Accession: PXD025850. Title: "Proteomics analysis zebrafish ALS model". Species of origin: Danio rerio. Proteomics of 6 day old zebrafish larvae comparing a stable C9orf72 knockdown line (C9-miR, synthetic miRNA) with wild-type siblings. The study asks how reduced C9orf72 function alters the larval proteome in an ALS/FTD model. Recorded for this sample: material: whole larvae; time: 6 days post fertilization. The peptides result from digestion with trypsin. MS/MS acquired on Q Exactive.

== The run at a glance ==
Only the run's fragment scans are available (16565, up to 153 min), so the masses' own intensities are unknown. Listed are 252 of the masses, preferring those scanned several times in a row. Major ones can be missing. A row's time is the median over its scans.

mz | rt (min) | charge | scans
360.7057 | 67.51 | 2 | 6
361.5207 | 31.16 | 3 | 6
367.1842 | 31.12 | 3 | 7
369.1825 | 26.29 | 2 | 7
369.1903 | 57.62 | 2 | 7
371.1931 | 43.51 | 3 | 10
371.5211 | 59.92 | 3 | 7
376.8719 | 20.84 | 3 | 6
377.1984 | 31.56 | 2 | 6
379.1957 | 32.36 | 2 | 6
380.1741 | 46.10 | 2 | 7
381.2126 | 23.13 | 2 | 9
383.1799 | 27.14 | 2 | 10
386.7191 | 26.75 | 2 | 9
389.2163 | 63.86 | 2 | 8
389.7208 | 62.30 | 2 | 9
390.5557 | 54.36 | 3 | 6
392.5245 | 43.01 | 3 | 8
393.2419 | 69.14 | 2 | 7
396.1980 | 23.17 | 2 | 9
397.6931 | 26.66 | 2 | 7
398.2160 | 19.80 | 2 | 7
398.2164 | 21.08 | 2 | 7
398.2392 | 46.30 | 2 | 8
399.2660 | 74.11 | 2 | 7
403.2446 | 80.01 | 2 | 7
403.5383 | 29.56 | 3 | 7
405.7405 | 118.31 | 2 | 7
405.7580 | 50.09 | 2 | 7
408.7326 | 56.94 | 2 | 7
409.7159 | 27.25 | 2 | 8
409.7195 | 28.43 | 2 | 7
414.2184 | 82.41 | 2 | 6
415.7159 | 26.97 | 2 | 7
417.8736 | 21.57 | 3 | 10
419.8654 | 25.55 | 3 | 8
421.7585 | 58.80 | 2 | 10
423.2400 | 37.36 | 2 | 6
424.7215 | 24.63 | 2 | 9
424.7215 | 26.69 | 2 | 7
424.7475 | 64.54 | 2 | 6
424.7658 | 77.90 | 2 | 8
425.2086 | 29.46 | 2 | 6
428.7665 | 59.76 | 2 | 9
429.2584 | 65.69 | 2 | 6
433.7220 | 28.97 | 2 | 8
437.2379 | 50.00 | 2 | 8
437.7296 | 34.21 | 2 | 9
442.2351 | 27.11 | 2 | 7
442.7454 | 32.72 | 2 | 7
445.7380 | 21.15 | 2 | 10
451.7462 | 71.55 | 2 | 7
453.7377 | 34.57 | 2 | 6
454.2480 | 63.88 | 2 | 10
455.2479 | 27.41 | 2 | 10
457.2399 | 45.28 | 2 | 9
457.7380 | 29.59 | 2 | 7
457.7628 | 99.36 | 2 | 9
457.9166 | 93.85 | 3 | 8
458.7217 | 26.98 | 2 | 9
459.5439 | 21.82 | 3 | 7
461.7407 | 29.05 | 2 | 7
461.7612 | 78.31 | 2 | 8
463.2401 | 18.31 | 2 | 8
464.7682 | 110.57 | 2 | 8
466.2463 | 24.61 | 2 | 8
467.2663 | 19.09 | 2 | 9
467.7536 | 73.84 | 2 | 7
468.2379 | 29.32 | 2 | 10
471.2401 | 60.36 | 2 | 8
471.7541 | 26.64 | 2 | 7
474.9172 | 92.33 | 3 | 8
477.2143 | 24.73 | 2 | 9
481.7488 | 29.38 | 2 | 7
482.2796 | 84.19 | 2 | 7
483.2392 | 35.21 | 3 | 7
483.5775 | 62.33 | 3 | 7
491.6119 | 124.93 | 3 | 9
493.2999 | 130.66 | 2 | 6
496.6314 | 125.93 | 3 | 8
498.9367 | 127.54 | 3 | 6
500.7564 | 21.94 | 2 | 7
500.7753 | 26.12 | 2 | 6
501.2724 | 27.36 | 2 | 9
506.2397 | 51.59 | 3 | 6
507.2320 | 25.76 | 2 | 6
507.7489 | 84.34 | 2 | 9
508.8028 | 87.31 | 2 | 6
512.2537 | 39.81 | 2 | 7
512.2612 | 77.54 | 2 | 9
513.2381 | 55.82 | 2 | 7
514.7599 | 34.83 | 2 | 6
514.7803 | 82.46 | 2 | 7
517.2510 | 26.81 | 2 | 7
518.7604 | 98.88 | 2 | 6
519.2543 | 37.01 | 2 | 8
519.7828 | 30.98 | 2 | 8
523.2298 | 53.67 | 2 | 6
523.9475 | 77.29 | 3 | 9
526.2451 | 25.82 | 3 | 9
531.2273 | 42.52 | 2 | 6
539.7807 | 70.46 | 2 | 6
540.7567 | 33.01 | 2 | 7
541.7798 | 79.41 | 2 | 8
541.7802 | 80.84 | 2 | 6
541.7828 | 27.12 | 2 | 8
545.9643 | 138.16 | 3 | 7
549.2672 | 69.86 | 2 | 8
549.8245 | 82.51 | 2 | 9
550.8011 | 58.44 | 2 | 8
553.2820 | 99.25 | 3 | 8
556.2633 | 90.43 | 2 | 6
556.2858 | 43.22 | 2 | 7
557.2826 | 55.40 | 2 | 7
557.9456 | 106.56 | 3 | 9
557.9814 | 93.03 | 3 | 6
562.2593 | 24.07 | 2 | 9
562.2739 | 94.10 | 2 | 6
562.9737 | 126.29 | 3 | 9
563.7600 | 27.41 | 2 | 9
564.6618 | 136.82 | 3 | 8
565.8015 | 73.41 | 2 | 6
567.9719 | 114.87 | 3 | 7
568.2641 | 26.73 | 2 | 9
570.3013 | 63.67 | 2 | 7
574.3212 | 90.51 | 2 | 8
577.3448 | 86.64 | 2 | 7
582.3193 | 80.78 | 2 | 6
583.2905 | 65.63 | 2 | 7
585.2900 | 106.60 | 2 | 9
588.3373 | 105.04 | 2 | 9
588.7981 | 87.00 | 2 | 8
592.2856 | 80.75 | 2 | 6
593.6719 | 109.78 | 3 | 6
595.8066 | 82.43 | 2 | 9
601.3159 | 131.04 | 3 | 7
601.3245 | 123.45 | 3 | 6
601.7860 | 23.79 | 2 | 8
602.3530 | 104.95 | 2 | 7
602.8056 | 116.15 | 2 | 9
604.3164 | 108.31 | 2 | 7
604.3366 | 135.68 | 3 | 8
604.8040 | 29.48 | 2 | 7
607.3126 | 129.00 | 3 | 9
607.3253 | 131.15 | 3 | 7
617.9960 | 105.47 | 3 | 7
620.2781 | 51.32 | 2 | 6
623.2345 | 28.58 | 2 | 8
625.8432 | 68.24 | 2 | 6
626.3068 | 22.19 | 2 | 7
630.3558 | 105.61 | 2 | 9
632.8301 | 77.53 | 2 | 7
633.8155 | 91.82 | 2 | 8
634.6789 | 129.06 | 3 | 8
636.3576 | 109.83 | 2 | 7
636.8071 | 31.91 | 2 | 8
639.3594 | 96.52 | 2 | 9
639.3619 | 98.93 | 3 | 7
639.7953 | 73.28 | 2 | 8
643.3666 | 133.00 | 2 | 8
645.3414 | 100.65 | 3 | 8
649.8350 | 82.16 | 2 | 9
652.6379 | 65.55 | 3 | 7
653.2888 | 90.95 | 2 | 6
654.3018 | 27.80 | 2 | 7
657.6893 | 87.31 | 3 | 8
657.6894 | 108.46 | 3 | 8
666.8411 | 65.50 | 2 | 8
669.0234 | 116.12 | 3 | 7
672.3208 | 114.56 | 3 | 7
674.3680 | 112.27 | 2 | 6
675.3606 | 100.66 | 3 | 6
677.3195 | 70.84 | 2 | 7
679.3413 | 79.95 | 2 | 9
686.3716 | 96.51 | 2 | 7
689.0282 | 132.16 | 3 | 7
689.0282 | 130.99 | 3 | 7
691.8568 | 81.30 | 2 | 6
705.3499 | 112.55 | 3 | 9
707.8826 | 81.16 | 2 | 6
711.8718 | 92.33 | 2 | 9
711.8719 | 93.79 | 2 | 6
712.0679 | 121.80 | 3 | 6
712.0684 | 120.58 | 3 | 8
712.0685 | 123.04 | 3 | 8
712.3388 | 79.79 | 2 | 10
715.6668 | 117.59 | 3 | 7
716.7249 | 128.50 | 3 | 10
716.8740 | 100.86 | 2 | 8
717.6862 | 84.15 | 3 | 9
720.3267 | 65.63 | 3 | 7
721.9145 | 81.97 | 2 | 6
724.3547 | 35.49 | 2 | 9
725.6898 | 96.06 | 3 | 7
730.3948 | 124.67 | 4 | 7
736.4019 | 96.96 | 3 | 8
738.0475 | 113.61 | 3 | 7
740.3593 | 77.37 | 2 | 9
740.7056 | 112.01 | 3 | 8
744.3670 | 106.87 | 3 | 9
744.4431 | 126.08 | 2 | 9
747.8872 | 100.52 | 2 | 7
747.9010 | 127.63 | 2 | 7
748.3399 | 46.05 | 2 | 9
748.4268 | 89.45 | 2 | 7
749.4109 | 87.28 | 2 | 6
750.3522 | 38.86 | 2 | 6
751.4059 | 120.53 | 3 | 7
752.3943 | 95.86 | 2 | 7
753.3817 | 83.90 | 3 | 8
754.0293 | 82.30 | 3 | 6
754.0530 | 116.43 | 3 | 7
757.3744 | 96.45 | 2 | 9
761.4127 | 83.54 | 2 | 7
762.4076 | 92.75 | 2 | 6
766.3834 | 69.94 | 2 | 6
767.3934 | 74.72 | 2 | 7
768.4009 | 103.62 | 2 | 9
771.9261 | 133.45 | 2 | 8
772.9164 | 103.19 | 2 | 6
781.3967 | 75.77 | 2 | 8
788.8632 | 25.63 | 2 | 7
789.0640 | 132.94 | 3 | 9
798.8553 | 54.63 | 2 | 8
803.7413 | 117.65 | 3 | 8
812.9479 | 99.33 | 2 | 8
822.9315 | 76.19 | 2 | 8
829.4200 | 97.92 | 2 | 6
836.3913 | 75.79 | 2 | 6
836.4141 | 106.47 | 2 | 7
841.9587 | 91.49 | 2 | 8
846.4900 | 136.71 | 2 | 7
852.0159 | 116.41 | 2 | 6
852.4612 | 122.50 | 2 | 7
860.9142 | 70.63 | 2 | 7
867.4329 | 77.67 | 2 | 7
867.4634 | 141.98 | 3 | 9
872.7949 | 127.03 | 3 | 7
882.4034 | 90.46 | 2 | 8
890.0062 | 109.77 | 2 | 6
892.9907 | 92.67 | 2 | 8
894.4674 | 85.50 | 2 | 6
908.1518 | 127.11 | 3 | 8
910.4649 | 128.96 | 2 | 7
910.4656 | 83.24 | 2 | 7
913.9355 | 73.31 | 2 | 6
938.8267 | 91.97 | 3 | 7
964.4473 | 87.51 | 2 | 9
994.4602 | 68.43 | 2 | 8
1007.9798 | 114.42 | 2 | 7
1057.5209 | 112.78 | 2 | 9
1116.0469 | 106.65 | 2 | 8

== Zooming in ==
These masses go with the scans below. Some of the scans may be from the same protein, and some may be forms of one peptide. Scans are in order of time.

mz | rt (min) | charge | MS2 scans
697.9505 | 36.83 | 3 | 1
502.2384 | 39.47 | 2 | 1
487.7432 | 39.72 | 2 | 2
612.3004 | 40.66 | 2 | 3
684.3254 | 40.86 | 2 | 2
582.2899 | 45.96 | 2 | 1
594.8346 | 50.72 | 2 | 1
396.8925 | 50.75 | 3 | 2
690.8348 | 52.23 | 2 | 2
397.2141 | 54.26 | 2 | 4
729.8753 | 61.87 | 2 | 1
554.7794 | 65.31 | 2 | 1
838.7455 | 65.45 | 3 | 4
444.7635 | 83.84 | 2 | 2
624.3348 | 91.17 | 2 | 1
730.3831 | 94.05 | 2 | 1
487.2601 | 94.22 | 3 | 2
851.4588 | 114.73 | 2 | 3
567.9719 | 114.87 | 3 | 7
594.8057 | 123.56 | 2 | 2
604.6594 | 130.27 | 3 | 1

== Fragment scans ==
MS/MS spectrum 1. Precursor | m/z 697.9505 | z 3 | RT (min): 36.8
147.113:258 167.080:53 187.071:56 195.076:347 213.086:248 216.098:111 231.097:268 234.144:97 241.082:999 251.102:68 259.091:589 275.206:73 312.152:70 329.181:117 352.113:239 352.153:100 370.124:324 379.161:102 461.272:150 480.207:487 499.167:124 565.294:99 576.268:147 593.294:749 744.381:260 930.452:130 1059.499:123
Assignment: EEEEEEEEEGEGPEGEKK - probable
From: Malectin (mlec, A9C3P0)
Fragment ions: y1 (147.113), int. EG (187.071), a2 (231.097), b2-H2O (241.082), b2 (259.091), y2 (275.206), b3-H2O (370.124), y4 (461.272), b4-H2O (499.167), y7 (744.381), y9 (930.452), y10 (1059.499)

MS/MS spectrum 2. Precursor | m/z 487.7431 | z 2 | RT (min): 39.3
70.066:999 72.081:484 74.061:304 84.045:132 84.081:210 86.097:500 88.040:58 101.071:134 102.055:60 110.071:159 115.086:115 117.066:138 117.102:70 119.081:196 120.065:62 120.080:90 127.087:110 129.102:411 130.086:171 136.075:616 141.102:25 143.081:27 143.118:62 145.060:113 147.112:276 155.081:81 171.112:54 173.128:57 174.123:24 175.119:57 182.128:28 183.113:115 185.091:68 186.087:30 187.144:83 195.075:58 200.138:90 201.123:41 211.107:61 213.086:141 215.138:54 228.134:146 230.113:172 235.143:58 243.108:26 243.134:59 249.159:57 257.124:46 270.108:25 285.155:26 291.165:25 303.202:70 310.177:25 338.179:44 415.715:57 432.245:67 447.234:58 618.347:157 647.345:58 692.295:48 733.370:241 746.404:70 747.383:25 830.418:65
Assignment: SGPDSVEGVK - secure
From: Protein phosphatase 1B (ppm1bb, A0A8M2B2A8)
Fragment ions: Imm-P (70.066), Imm-V (72.081), Imm-E-H2O (84.045), Imm-K-NH3 (84.081), Imm-D (88.040), Imm-E (102.055), a2 (117.066), y1-H2O (129.102), y1-NH3 (130.086), b2 (145.060), y1 (147.112), int. GPD (270.108), y3 (303.202), y8++ (415.715), y4 (432.245), y6 (618.347), y7 (733.370), y8 (830.418)

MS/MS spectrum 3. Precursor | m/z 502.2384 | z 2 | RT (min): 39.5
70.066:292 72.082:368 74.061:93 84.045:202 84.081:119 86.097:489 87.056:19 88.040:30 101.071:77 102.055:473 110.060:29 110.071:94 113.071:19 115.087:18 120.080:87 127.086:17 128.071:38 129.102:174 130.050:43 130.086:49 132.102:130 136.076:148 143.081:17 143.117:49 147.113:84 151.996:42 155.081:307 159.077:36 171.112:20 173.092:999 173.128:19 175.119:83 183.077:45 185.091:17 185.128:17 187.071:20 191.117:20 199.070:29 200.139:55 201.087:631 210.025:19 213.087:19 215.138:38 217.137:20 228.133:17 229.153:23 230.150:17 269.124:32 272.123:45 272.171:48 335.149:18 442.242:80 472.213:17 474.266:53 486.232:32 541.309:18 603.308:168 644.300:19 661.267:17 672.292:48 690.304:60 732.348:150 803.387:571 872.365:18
Assignment: EAAEADLER - probable
From: Amyloid-beta A4 precursor protein-binding family A member 1 isoform X1 (apba1a, A0AC58JM18)
Fragment ions: Imm-E-H2O (84.045), Imm-L/I (86.097), Imm-D (88.040), a1 (102.055), int. AA-CO (115.087), int. AA (143.081), int. AD-CO (159.077), a2 (173.092), y1 (175.119), b2-H2O (183.077), int. AD (187.071), b2 (201.087), b3 (272.123), y5 (603.308), y6 (732.348), y7 (803.387)

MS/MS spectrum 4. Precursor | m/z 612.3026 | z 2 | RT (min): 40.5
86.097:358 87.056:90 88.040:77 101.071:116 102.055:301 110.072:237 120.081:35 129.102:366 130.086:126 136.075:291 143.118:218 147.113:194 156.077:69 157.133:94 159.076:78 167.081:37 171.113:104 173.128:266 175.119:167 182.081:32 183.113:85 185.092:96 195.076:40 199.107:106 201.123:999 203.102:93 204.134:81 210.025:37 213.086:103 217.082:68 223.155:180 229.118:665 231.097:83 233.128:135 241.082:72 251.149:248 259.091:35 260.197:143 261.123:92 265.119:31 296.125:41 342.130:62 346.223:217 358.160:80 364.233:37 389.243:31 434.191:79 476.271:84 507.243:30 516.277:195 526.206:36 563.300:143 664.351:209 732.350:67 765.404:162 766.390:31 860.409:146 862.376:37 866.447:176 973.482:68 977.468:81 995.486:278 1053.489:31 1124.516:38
Assignment: VEETTTSSELK - secure
From: Prostaglandin reductase 2 (ptgr2, Q6DEI9)
Fragment ions: Imm-L/I (86.097), Imm-E (102.055), y1-H2O (129.102), y1-NH3 (130.086), y1 (147.113), int. TT-H2O (185.092), a2 (201.123), int. TT (203.102), int. ET-H2O (213.086), int. SE (217.082), b2 (229.118), int. ET (231.097), int. EE-H2O (241.082), int. EE (259.091), y2 (260.197), b3 (358.160), y3 (389.243), y4 (476.271), y5 (563.300), y6 (664.351), y7 (765.404), y8 (866.447), y9-H2O (977.468), y9 (995.486)

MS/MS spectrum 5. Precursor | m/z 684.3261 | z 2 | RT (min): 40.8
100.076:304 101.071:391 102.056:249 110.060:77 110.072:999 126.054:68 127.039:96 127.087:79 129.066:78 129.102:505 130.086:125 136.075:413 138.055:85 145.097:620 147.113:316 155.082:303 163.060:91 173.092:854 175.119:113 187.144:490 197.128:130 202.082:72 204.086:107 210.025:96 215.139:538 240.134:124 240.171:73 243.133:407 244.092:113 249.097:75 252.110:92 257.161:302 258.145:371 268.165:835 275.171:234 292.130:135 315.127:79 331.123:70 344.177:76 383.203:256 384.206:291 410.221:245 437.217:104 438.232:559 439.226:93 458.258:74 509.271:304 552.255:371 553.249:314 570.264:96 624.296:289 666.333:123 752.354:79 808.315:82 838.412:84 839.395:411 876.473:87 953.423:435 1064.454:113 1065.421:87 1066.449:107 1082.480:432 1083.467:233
Assignment: ATIENSQDAYQK - secure
From: 14-3-3 protein theta (ywhaqb, Q803M8)
Fragment ions: Imm-Q (101.071), Imm-E (102.056), y1-H2O (129.102), y1-NH3 (130.086), Imm-Y (136.075), a2 (145.097), y1 (147.113), b2-H2O (155.082), b2 (173.092), int. TI-CO (187.144), int. TI-H2O (197.128), int. NS (202.082), int. TI (215.139), int. IE (243.133), int. EN (244.092), y2-H2O (257.161), y2-NH3 (258.145), b3-H2O (268.165), y2 (275.171), int. YQ (292.130), int. QDA (315.127), int. ENS (331.123), y3 (438.232), y4 (509.271), y5 (624.296), y6 (752.354), y7 (839.395), y8 (953.423), y9-H2O (1064.454), y9 (1082.480)

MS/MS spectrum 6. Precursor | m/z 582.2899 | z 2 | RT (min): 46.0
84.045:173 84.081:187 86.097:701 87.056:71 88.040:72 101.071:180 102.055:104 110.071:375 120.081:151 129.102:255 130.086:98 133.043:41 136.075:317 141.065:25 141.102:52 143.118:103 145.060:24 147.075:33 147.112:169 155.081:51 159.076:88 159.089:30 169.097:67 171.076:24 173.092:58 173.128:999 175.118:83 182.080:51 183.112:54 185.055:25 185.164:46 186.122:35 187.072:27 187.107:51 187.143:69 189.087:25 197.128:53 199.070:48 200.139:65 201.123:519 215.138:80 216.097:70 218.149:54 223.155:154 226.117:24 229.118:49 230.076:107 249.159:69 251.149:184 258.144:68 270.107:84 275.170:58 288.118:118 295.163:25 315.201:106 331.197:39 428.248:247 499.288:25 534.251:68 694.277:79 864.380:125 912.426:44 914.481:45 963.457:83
Assignment: TVVGIC[Carbamidomethyl]GSDQK - secure
From: Prostaglandin reductase 2 (ptgr2, Q6DEI9)
Fragment ions: Imm-Q-NH3 (84.045), Imm-K-NH3 (84.081), Imm-L/I (86.097), Imm-D (88.040), Imm-Q (101.071), y1-H2O (129.102), y1-NH3 (130.086), Imm-C(cam) (133.043), y1 (147.112), a2 (173.128), b2-H2O (183.112), b2 (201.123), y2-NH3 (258.144), y2 (275.170), y5 (534.251), y6 (694.277), y8 (864.380), y9 (963.457)

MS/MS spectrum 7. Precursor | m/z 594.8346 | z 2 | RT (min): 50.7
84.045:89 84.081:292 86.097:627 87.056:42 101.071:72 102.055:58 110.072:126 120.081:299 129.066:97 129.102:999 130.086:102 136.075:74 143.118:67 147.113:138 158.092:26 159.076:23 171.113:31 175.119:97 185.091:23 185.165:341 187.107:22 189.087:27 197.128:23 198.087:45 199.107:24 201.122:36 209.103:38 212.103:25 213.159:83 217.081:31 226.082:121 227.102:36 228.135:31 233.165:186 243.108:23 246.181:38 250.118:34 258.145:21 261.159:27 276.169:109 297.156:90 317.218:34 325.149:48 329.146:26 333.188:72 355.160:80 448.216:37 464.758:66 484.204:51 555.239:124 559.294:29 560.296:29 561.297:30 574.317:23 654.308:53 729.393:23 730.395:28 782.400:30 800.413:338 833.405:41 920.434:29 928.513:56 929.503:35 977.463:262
Assignment: LFKPEQEAVK - secure
From: Thioredoxin domain-containing protein 5 (txndc5, F1R184)
Fragment ions: Imm-E-H2O (84.045), Imm-K-NH3 (84.081), Imm-L/I (86.097), Imm-Q (101.071), Imm-E (102.055), Imm-F (120.081), y1-H2O (129.102), y1-NH3 (130.086), y1 (147.113), a2 (233.165), y2 (246.181), b2 (261.159), y3 (317.218), int. QEA (329.146), int. PEQ (355.160), y8++ (464.758), int. PEQE (484.204), int. PEQEA (555.239), y5 (574.317), int. PEQEAV (654.308), y7-H2O (782.400), y7 (800.413), y8 (928.513)
Probably mixed in: VIGSGTNLDSAR [z=2] - y1 (175.119), b2 (213.159), y3 (333.188), y4 (448.216), y5 (561.297), y8 (833.405), y10 (977.463)

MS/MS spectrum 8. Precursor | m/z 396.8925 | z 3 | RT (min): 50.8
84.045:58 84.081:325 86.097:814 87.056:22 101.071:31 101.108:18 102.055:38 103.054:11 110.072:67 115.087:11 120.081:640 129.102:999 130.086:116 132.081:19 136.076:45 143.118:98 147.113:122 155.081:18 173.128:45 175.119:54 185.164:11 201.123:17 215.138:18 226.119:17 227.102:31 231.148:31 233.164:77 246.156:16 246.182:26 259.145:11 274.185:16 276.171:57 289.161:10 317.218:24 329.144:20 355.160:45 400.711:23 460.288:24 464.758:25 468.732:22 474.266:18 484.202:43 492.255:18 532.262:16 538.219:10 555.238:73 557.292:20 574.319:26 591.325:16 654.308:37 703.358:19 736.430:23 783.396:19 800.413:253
Same neutral mass as scan 7, in a different charge state and at about the same time. Shared peaks include scan 7's y1, y2, y3, y5, y7 and y8++.
Assignment: LFKPEQEAVK - secure
From: Thioredoxin domain-containing protein 5 (txndc5, F1R184)
Fragment ions: Imm-E-H2O (84.045), Imm-K-NH3 (84.081), Imm-L/I (86.097), Imm-Q (101.071), Imm-K (101.108), Imm-E (102.055), Imm-F (120.081), y1-H2O (129.102), y1-NH3 (130.086), y1 (147.113), int. PE (227.102), a2 (233.164), y2 (246.182), int. FK (276.171), y3 (317.218), int. QEA (329.144), int. PEQ (355.160), y7++ (400.711), y8++ (464.758), int. PEQE (484.202), int. PEQEA (555.238), y5-NH3 (557.292), y5 (574.319), int. PEQEAV (654.308), y6 (703.358), y7 (800.413)

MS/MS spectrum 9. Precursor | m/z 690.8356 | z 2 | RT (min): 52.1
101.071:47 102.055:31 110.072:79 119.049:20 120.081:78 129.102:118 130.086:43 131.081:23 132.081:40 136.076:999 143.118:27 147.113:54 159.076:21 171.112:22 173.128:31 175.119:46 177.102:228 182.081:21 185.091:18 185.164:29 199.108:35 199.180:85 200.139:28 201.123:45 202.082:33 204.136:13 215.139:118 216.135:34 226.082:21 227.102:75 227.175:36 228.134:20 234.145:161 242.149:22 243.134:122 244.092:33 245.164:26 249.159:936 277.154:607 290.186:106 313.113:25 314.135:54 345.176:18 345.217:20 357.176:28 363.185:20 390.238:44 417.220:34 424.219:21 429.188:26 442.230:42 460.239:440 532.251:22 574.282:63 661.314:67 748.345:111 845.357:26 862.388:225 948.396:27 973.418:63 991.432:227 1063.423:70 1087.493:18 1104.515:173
Assignment: YLIENSSNPESK - secure
From: 14-3-3 protein theta (ywhaqb, Q803M8)
Fragment ions: Imm-E (102.055), y1-H2O (129.102), y1-NH3 (130.086), Imm-Y (136.076), y1 (147.113), int. PE-CO (199.108), int. LI-CO (199.180), int. NS (202.082), int. IE-CO (215.139), y2-H2O (216.135), int. EN-H2O (226.082), int. PE (227.102), int. LI (227.175), y2 (234.145), int. IE (243.134), int. EN (244.092), a2 (249.159), b2 (277.154), int. PES (314.135), y3-H2O (345.176), int. IEN (357.176), y3 (363.185), b3 (390.238), y4-H2O (442.230), y4 (460.239), y5 (574.282), y6 (661.314), y7 (748.345), y8-NH3 (845.357), y8 (862.388), y9-H2O (973.418), y9 (991.432), y10-NH3 (1087.493), y10 (1104.515)

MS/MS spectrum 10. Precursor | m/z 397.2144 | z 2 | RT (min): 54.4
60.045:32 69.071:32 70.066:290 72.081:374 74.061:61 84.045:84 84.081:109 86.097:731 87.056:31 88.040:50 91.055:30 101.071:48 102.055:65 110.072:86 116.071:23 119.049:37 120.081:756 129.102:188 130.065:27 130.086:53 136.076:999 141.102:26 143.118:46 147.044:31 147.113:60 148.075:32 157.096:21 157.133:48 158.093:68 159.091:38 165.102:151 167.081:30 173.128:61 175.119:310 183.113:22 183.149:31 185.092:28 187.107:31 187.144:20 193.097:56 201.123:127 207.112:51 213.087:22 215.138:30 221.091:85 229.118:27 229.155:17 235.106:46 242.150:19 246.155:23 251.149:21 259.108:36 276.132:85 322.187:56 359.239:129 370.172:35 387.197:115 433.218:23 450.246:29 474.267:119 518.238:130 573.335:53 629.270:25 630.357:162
Assignment: YGVDLAR - probable
From: Sodium/potassium-transporting ATPase subunit alpha (atp1a2a, Q9DGL5)
Fragment ions: Imm-V (72.081), Imm-L/I (86.097), Imm-D (88.040), int. GV-CO (129.102), Imm-Y (136.076), int. GV (157.096), y1-NH3 (158.093), y1 (175.119), a2 (193.097), int. DL-CO (201.123), b2 (221.091), int. DL (229.118), y2 (246.155), y3 (359.239), y4 (474.267), y5 (573.335), y6 (630.357)

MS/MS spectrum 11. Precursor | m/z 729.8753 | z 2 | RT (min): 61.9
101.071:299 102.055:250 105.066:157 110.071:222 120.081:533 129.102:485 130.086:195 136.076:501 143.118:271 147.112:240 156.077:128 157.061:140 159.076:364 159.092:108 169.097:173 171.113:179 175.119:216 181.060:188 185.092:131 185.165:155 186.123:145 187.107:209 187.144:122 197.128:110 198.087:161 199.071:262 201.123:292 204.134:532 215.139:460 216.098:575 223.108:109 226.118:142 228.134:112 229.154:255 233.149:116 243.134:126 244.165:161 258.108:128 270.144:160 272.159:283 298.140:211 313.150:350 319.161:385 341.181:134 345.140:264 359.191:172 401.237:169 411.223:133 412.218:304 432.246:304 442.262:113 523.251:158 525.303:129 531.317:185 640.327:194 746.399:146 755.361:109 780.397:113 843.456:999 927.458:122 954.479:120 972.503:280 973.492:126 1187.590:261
Assignment: TGISQEPSQVIDGK - secure
From: Integrin alpha-3 isoform X1 (itga3a, A0A8M6YWS7)
Fragment ions: Imm-Q (101.071), Imm-E (102.055), y1-H2O (129.102), y1-NH3 (130.086), y1 (147.112), b2 (159.076), y2-H2O (186.123), y2-NH3 (187.107), y2 (204.134), a3 (244.165), b3 (272.159), int. PSQ (313.150), y3 (319.161), b4-H2O (341.181), int. SQE (345.140), b4 (359.191), int. PSQV (412.218), y4 (432.246), int. PSQVI (525.303), y5 (531.317), int. PSQVID (640.327), y7 (746.399), y8 (843.456), y9-H2O (954.479), y9 (972.503), y11 (1187.590)

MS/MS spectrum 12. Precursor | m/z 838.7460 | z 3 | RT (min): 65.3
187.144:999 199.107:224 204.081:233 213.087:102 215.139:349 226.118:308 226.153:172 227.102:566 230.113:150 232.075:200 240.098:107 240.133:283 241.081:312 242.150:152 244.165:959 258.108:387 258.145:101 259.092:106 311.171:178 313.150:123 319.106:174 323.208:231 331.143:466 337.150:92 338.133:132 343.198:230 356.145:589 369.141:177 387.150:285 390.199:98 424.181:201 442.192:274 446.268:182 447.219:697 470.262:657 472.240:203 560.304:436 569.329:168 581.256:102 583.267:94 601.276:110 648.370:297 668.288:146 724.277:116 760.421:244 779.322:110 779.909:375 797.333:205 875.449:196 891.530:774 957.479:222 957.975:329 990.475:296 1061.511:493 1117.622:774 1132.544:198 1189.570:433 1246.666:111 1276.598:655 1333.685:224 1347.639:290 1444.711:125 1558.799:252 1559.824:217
Assignment: TLQEEPEEPQSEPEPPKVPEPK - secure
From: Thioredoxin domain-containing protein 5 (txndc5, F1R184)
Fragment ions: a2 (187.144), b2 (215.139), y2-H2O (226.153), y2 (244.165), int. PQS (313.150), int. PPK (323.208), int. EEP-H2O (338.133), b3 (343.198), int. EEP (356.145), int. QEE-H2O (369.141), int. QEE (387.150), int. EPQS (442.192), y8++ (446.268), y4 (470.262), b4 (472.240), y5 (569.329), int. PEEPQ (581.256), b5-H2O (583.267), b5 (601.276), int. PEPPKV (648.370), int. PEEPQS (668.288), y14++ (779.909), y8 (891.530), y17++ (957.479), y17++ iso1 (957.975), y10 (1117.622), y11 (1246.666), y14 (1558.799)

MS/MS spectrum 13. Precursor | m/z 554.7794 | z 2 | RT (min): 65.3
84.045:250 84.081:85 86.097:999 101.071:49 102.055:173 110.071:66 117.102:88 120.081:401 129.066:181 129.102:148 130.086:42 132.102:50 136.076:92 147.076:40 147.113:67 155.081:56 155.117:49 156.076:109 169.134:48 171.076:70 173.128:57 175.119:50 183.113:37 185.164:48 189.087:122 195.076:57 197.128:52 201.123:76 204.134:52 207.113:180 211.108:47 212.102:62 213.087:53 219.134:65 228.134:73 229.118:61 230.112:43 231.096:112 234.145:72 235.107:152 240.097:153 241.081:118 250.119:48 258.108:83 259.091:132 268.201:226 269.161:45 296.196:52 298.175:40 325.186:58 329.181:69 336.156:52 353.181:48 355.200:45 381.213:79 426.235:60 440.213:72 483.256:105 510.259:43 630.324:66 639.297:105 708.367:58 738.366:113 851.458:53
Assignment: EQIVEEFSK - secure
From: Heterogeneous nuclear ribonucleoprotein Q (syncrip, Q6NUZ3)
Fragment ions: Imm-E-H2O (84.045), Imm-K-NH3 (84.081), Imm-L/I (86.097), Imm-Q (101.071), a1 (102.055), Imm-F (120.081), y1-H2O (129.102), y1-NH3 (130.086), y1 (147.113), int. VE-CO (201.123), int. FS-CO (207.113), int. VE-H2O (211.108), int. VE (229.118), a2 (230.112), int. EE-CO (231.096), y2 (234.145), int. FS (235.107), b2-H2O (240.097), b2-NH3 (241.081), b2 (258.108), int. EE (259.091), b3-H2O (353.181), y3 (381.213), y4 (510.259), y5 (639.297), y6 (738.366), y7 (851.458)

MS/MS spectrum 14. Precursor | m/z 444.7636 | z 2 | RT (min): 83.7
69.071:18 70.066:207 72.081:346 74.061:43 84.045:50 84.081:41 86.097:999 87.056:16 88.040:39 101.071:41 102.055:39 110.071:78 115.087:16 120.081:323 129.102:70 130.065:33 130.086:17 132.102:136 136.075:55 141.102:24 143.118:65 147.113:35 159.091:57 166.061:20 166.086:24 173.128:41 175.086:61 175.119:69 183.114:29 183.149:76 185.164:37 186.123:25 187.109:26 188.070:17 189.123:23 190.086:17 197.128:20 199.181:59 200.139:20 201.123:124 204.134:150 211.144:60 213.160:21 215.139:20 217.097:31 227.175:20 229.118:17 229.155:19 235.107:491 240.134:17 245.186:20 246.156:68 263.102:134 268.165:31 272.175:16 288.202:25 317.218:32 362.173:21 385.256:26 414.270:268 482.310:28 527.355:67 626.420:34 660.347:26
Assignment: DFVIPIGK - secure
From: Pyruvate dehydrogenase E1 component subunit beta (pdhb, Q7T368)
Fragment ions: Imm-P (70.066), Imm-V (72.081), Imm-K-NH3 (84.081), Imm-L/I (86.097), a1 (88.040), Imm-F (120.081), y1-H2O (129.102), y1-NH3 (130.086), y1 (147.113), int. IP-CO (183.149), int. VI-CO (185.164), y2-H2O (186.123), y2-NH3 (187.109), y2 (204.134), int. IP (211.144), int. VI (213.160), a2 (235.107), b2 (263.102), int. PIG (268.165), y3 (317.218), b3 (362.173), y4 (414.270), y5 (527.355), y6 (626.420)

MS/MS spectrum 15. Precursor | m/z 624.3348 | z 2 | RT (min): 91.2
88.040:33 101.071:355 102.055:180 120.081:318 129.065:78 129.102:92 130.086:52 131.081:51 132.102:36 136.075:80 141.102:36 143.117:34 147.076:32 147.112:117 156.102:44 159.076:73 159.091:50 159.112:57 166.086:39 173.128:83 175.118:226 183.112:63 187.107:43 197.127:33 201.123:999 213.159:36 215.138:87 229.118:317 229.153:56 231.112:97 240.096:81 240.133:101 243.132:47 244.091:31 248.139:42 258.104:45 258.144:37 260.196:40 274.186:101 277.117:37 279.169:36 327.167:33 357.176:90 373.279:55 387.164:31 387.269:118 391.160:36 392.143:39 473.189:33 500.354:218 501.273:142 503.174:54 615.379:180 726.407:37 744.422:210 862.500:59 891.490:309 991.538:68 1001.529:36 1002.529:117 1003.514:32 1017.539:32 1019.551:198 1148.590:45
Assignment: VEM[Oxidation]EKDLLVR - probable; else VEM[Oxidation]KEDLLVR - outside chance
From: Coiled-coil domain-containing 127b (ccdc127b, Q1LVA0)
Fragment ions for the first candidate: Imm-D (88.040), Imm-E (102.055), y1 (175.118), a2 (201.123), int. LV (213.159), b2 (229.118), y2 (274.186), y3 (387.269), y4 (500.354), y8-H2O++ (501.273), y5 (615.379), y8-NH3 (1002.529), y8 (1019.551), y9 (1148.590)
Probably mixed in: ASVENEFVLLK [z=2] - y1 (147.112), b2 (159.076), b3 (258.144), y2 (260.196), y3 (373.279), y7 (862.500), y8 (991.538)

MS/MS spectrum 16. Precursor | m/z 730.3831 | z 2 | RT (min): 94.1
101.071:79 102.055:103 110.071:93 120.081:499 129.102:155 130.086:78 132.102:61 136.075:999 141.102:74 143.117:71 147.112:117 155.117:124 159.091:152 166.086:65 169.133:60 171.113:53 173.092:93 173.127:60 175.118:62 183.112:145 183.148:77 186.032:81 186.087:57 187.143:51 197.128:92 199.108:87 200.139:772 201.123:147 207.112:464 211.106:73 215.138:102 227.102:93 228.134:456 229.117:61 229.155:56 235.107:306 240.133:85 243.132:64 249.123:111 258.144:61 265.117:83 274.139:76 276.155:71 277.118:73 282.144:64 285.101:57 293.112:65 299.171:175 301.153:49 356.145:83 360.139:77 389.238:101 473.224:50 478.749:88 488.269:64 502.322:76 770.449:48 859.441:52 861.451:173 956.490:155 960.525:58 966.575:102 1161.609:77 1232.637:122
Assignment: NLANSVTEEILEK - secure
From: Heterogeneous nuclear ribonucleoprotein Q (syncrip, Q6NUZ3)
Fragment ions: Imm-E (102.055), y1-H2O (129.102), y1-NH3 (130.086), y1 (147.112), a2 (200.139), b2-NH3 (211.106), b2 (228.134), y2-H2O (258.144), y2 (276.155), b3-NH3 (282.144), b3 (299.171), int. TEE (360.139), y3 (389.238), int. TEEI (473.224), y4 (502.322), y7 (861.451), y8 (960.525), y11 (1232.637)

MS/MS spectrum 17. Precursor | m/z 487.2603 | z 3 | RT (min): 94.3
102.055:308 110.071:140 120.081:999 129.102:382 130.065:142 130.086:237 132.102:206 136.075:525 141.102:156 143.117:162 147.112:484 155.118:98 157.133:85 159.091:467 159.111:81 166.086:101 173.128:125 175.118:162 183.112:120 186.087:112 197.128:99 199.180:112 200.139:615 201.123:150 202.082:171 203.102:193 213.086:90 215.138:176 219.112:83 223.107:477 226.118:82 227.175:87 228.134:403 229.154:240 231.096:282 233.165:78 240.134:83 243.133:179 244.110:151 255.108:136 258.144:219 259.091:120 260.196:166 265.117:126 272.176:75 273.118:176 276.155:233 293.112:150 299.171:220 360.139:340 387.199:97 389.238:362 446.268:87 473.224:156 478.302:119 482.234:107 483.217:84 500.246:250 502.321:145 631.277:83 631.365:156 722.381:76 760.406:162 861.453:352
The same neutral mass as scan 16, in a different charge state and at about the same time. Shared peaks include that scan's b2, b3, y1, y2, y3, y4 and y7.
Assignment: NLANSVTEEILEK - secure
From: Heterogeneous nuclear ribonucleoprotein Q (syncrip, Q6NUZ3)
Fragment ions: Imm-E (102.055), y1-H2O (129.102), y1-NH3 (130.086), y1 (147.112), a2 (200.139), b2 (228.134), int. ANS-H2O (255.108), y2-H2O (258.144), int. ANS (273.118), y2 (276.155), b3 (299.171), int. TEE (360.139), y3 (389.238), int. TEEI (473.224), b5-H2O (482.234), b5-NH3 (483.217), b5 (500.246), y4 (502.321), y5 (631.365), y6 (760.406), y7 (861.453)

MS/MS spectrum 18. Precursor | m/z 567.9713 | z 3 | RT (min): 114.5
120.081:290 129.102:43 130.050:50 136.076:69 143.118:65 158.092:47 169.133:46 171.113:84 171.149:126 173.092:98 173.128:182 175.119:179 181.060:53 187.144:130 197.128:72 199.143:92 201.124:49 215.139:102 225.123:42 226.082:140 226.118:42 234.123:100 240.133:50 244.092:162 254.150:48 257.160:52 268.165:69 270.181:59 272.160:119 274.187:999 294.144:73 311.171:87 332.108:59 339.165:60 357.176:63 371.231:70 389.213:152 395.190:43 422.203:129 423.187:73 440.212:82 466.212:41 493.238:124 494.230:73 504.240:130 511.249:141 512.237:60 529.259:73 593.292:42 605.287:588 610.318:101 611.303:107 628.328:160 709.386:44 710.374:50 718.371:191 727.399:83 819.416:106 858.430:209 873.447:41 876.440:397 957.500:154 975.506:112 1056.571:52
Assignment: ENLTAVVVGTITDDVR - secure
From: Ribosomal protein L18 (rpl18, Q6DGL0)
Fragment ions: int. AV-CO (143.118), y1-NH3 (158.092), int. AV (171.113), int. VV-CO (171.149), int. TA (173.092), y1 (175.119), int. LT-CO (187.144), int. LT-H2O (197.128), int. VV (199.143), int. LT (215.139), b2-H2O (226.082), b2 (244.092), int. TAV-H2O (254.150), y2-NH3 (257.160), int. AVV (270.181), int. TAV (272.160), y2 (274.187), y5-H2O++ (294.144), int. TDD (332.108), b3-H2O (339.165), b3 (357.176), int. TAVV (371.231), y3 (389.213), b4-H2O (440.212), y4 (504.240), b5-H2O (511.249), b5-NH3 (512.237), b5 (529.259), y5 (605.287), b6-H2O (610.318), b6-NH3 (611.303), b6 (628.328), b7-H2O (709.386), b7-NH3 (710.374), y6 (718.371), b7 (727.399), y7 (819.416), y8-H2O (858.430), y8 (876.440), y9-H2O (957.500), y9 (975.506), y10-H2O (1056.571)

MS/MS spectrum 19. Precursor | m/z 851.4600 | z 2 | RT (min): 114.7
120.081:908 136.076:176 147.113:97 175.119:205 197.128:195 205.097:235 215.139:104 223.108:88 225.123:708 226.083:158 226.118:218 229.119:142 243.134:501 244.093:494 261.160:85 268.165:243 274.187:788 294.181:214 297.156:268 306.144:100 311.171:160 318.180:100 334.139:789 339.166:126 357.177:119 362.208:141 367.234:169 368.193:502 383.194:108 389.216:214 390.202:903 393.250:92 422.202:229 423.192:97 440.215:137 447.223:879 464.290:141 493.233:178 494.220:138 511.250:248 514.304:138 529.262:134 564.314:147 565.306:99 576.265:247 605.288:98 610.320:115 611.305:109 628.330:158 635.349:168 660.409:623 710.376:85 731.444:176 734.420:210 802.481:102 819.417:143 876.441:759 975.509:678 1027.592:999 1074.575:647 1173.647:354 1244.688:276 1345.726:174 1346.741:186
Same neutral mass as scan 18, at another charge and at about the same time. Recurring here: scan 18's b6, y1, y2, y3, y5, y7, y8 and y9.
Assignment: ENLTAVVVGTITDDVR - probable
From: Ribosomal protein L18 (rpl18, Q6DGL0)
Fragment ions: y1 (175.119), b2-H2O (226.083), b2 (244.093), y2 (274.187), b3-H2O (339.166), b3 (357.177), y3 (389.216), b4-H2O (440.215), b5-H2O (511.250), b5 (529.262), y5 (605.288), b6-H2O (610.320), b6-NH3 (611.305), b6 (628.330), b7-NH3 (710.376), y7 (819.417), y8 (876.441), y9 (975.509), y10 (1074.575), y11 (1173.647), y12 (1244.688), y13 (1345.726), y13 iso1 (1346.741)

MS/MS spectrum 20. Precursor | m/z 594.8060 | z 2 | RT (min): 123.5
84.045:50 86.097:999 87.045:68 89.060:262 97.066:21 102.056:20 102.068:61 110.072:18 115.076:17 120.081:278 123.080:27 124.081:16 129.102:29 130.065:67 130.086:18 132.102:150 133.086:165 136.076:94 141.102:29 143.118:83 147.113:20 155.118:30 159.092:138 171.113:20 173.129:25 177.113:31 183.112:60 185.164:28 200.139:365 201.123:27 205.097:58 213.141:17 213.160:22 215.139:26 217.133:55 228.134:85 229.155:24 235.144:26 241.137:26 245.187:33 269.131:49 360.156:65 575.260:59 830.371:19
Assignment: unknown

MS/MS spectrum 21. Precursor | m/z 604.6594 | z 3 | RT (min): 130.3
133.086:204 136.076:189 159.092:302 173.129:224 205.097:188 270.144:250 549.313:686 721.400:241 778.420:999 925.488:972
Assignment: SSISGLAATVFGATGFLGR - uncertain
From: NADH dehydrogenase [ubiquinone] 1 alpha subcomplex subunit 9, mitochondrial (ndufa9a, A8E515), if the peptide is right
Fragment ions: int. FG (205.097), b3-H2O (270.144), y5 (549.313), y7 (721.400), y8 (778.420), y9 (925.488)

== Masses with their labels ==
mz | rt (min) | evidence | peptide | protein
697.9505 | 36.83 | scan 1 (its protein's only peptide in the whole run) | EEEEEEEEEGEGPEGEKK | mlec (rests on one peptide)
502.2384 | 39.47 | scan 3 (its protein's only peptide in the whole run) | EAAEADLER | apba1a (rests on one peptide)
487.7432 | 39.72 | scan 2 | SGPDSVEGVK | ppm1bb
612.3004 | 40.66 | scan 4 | VEETTTSSELK | ptgr2
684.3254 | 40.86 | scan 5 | ATIENSQDAYQK | ywhaqb
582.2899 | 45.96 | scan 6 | TVVGIC[Carbamidomethyl]GSDQK | ptgr2
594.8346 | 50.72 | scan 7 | LFKPEQEAVK | txndc5
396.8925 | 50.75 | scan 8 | LFKPEQEAVK | txndc5
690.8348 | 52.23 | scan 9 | YLIENSSNPESK | ywhaqb
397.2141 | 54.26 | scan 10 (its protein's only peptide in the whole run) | YGVDLAR | atp1a2a (rests on one peptide)
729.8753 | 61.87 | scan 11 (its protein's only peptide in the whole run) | TGISQEPSQVIDGK | itga3a (rests on one peptide)
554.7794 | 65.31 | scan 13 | EQIVEEFSK | syncrip
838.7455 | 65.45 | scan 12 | TLQEEPEEPQSEPEPPKVPEPK | txndc5
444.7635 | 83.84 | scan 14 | DFVIPIGK | pdhb
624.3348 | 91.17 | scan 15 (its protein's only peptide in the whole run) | VEM[Oxidation]EKDLLVR | ccdc127b (rests on one peptide)
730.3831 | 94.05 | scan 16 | NLANSVTEEILEK | syncrip
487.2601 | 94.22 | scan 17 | NLANSVTEEILEK | syncrip
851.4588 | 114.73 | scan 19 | ENLTAVVVGTITDDVR | rpl18
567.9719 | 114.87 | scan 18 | ENLTAVVVGTITDDVR | rpl18
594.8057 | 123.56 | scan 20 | unknown | -
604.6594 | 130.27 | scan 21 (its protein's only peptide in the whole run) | SSISGLAATVFGATGFLGR (uncertain) | ndufa9a, if the peptide is right (rests on one peptide)

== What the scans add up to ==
- Scans 4 and 6: 2 peptides of Prostaglandin reductase 2 (ptgr2, Q6DEI9). These scans cover residues 64-74 and 221-231 of its 386 residues.
- Scans 5 and 9: 2 peptides of 14-3-3 protein theta (ywhaqb, Q803M8). These scans cover residues 104-115 and 140-151 of its 245 residues.
- Scans 7, 8 and 12: 2 peptides of Thioredoxin domain-containing protein 5 (txndc5, F1R184). These scans cover residues 110-119 and 136-157 of its 403 residues.
- Scans 13, 16 and 17: 2 peptides of Heterogeneous nuclear ribonucleoprotein Q (syncrip, Q6NUZ3). These scans cover residues 257-265 and 344-356 of its 630 residues.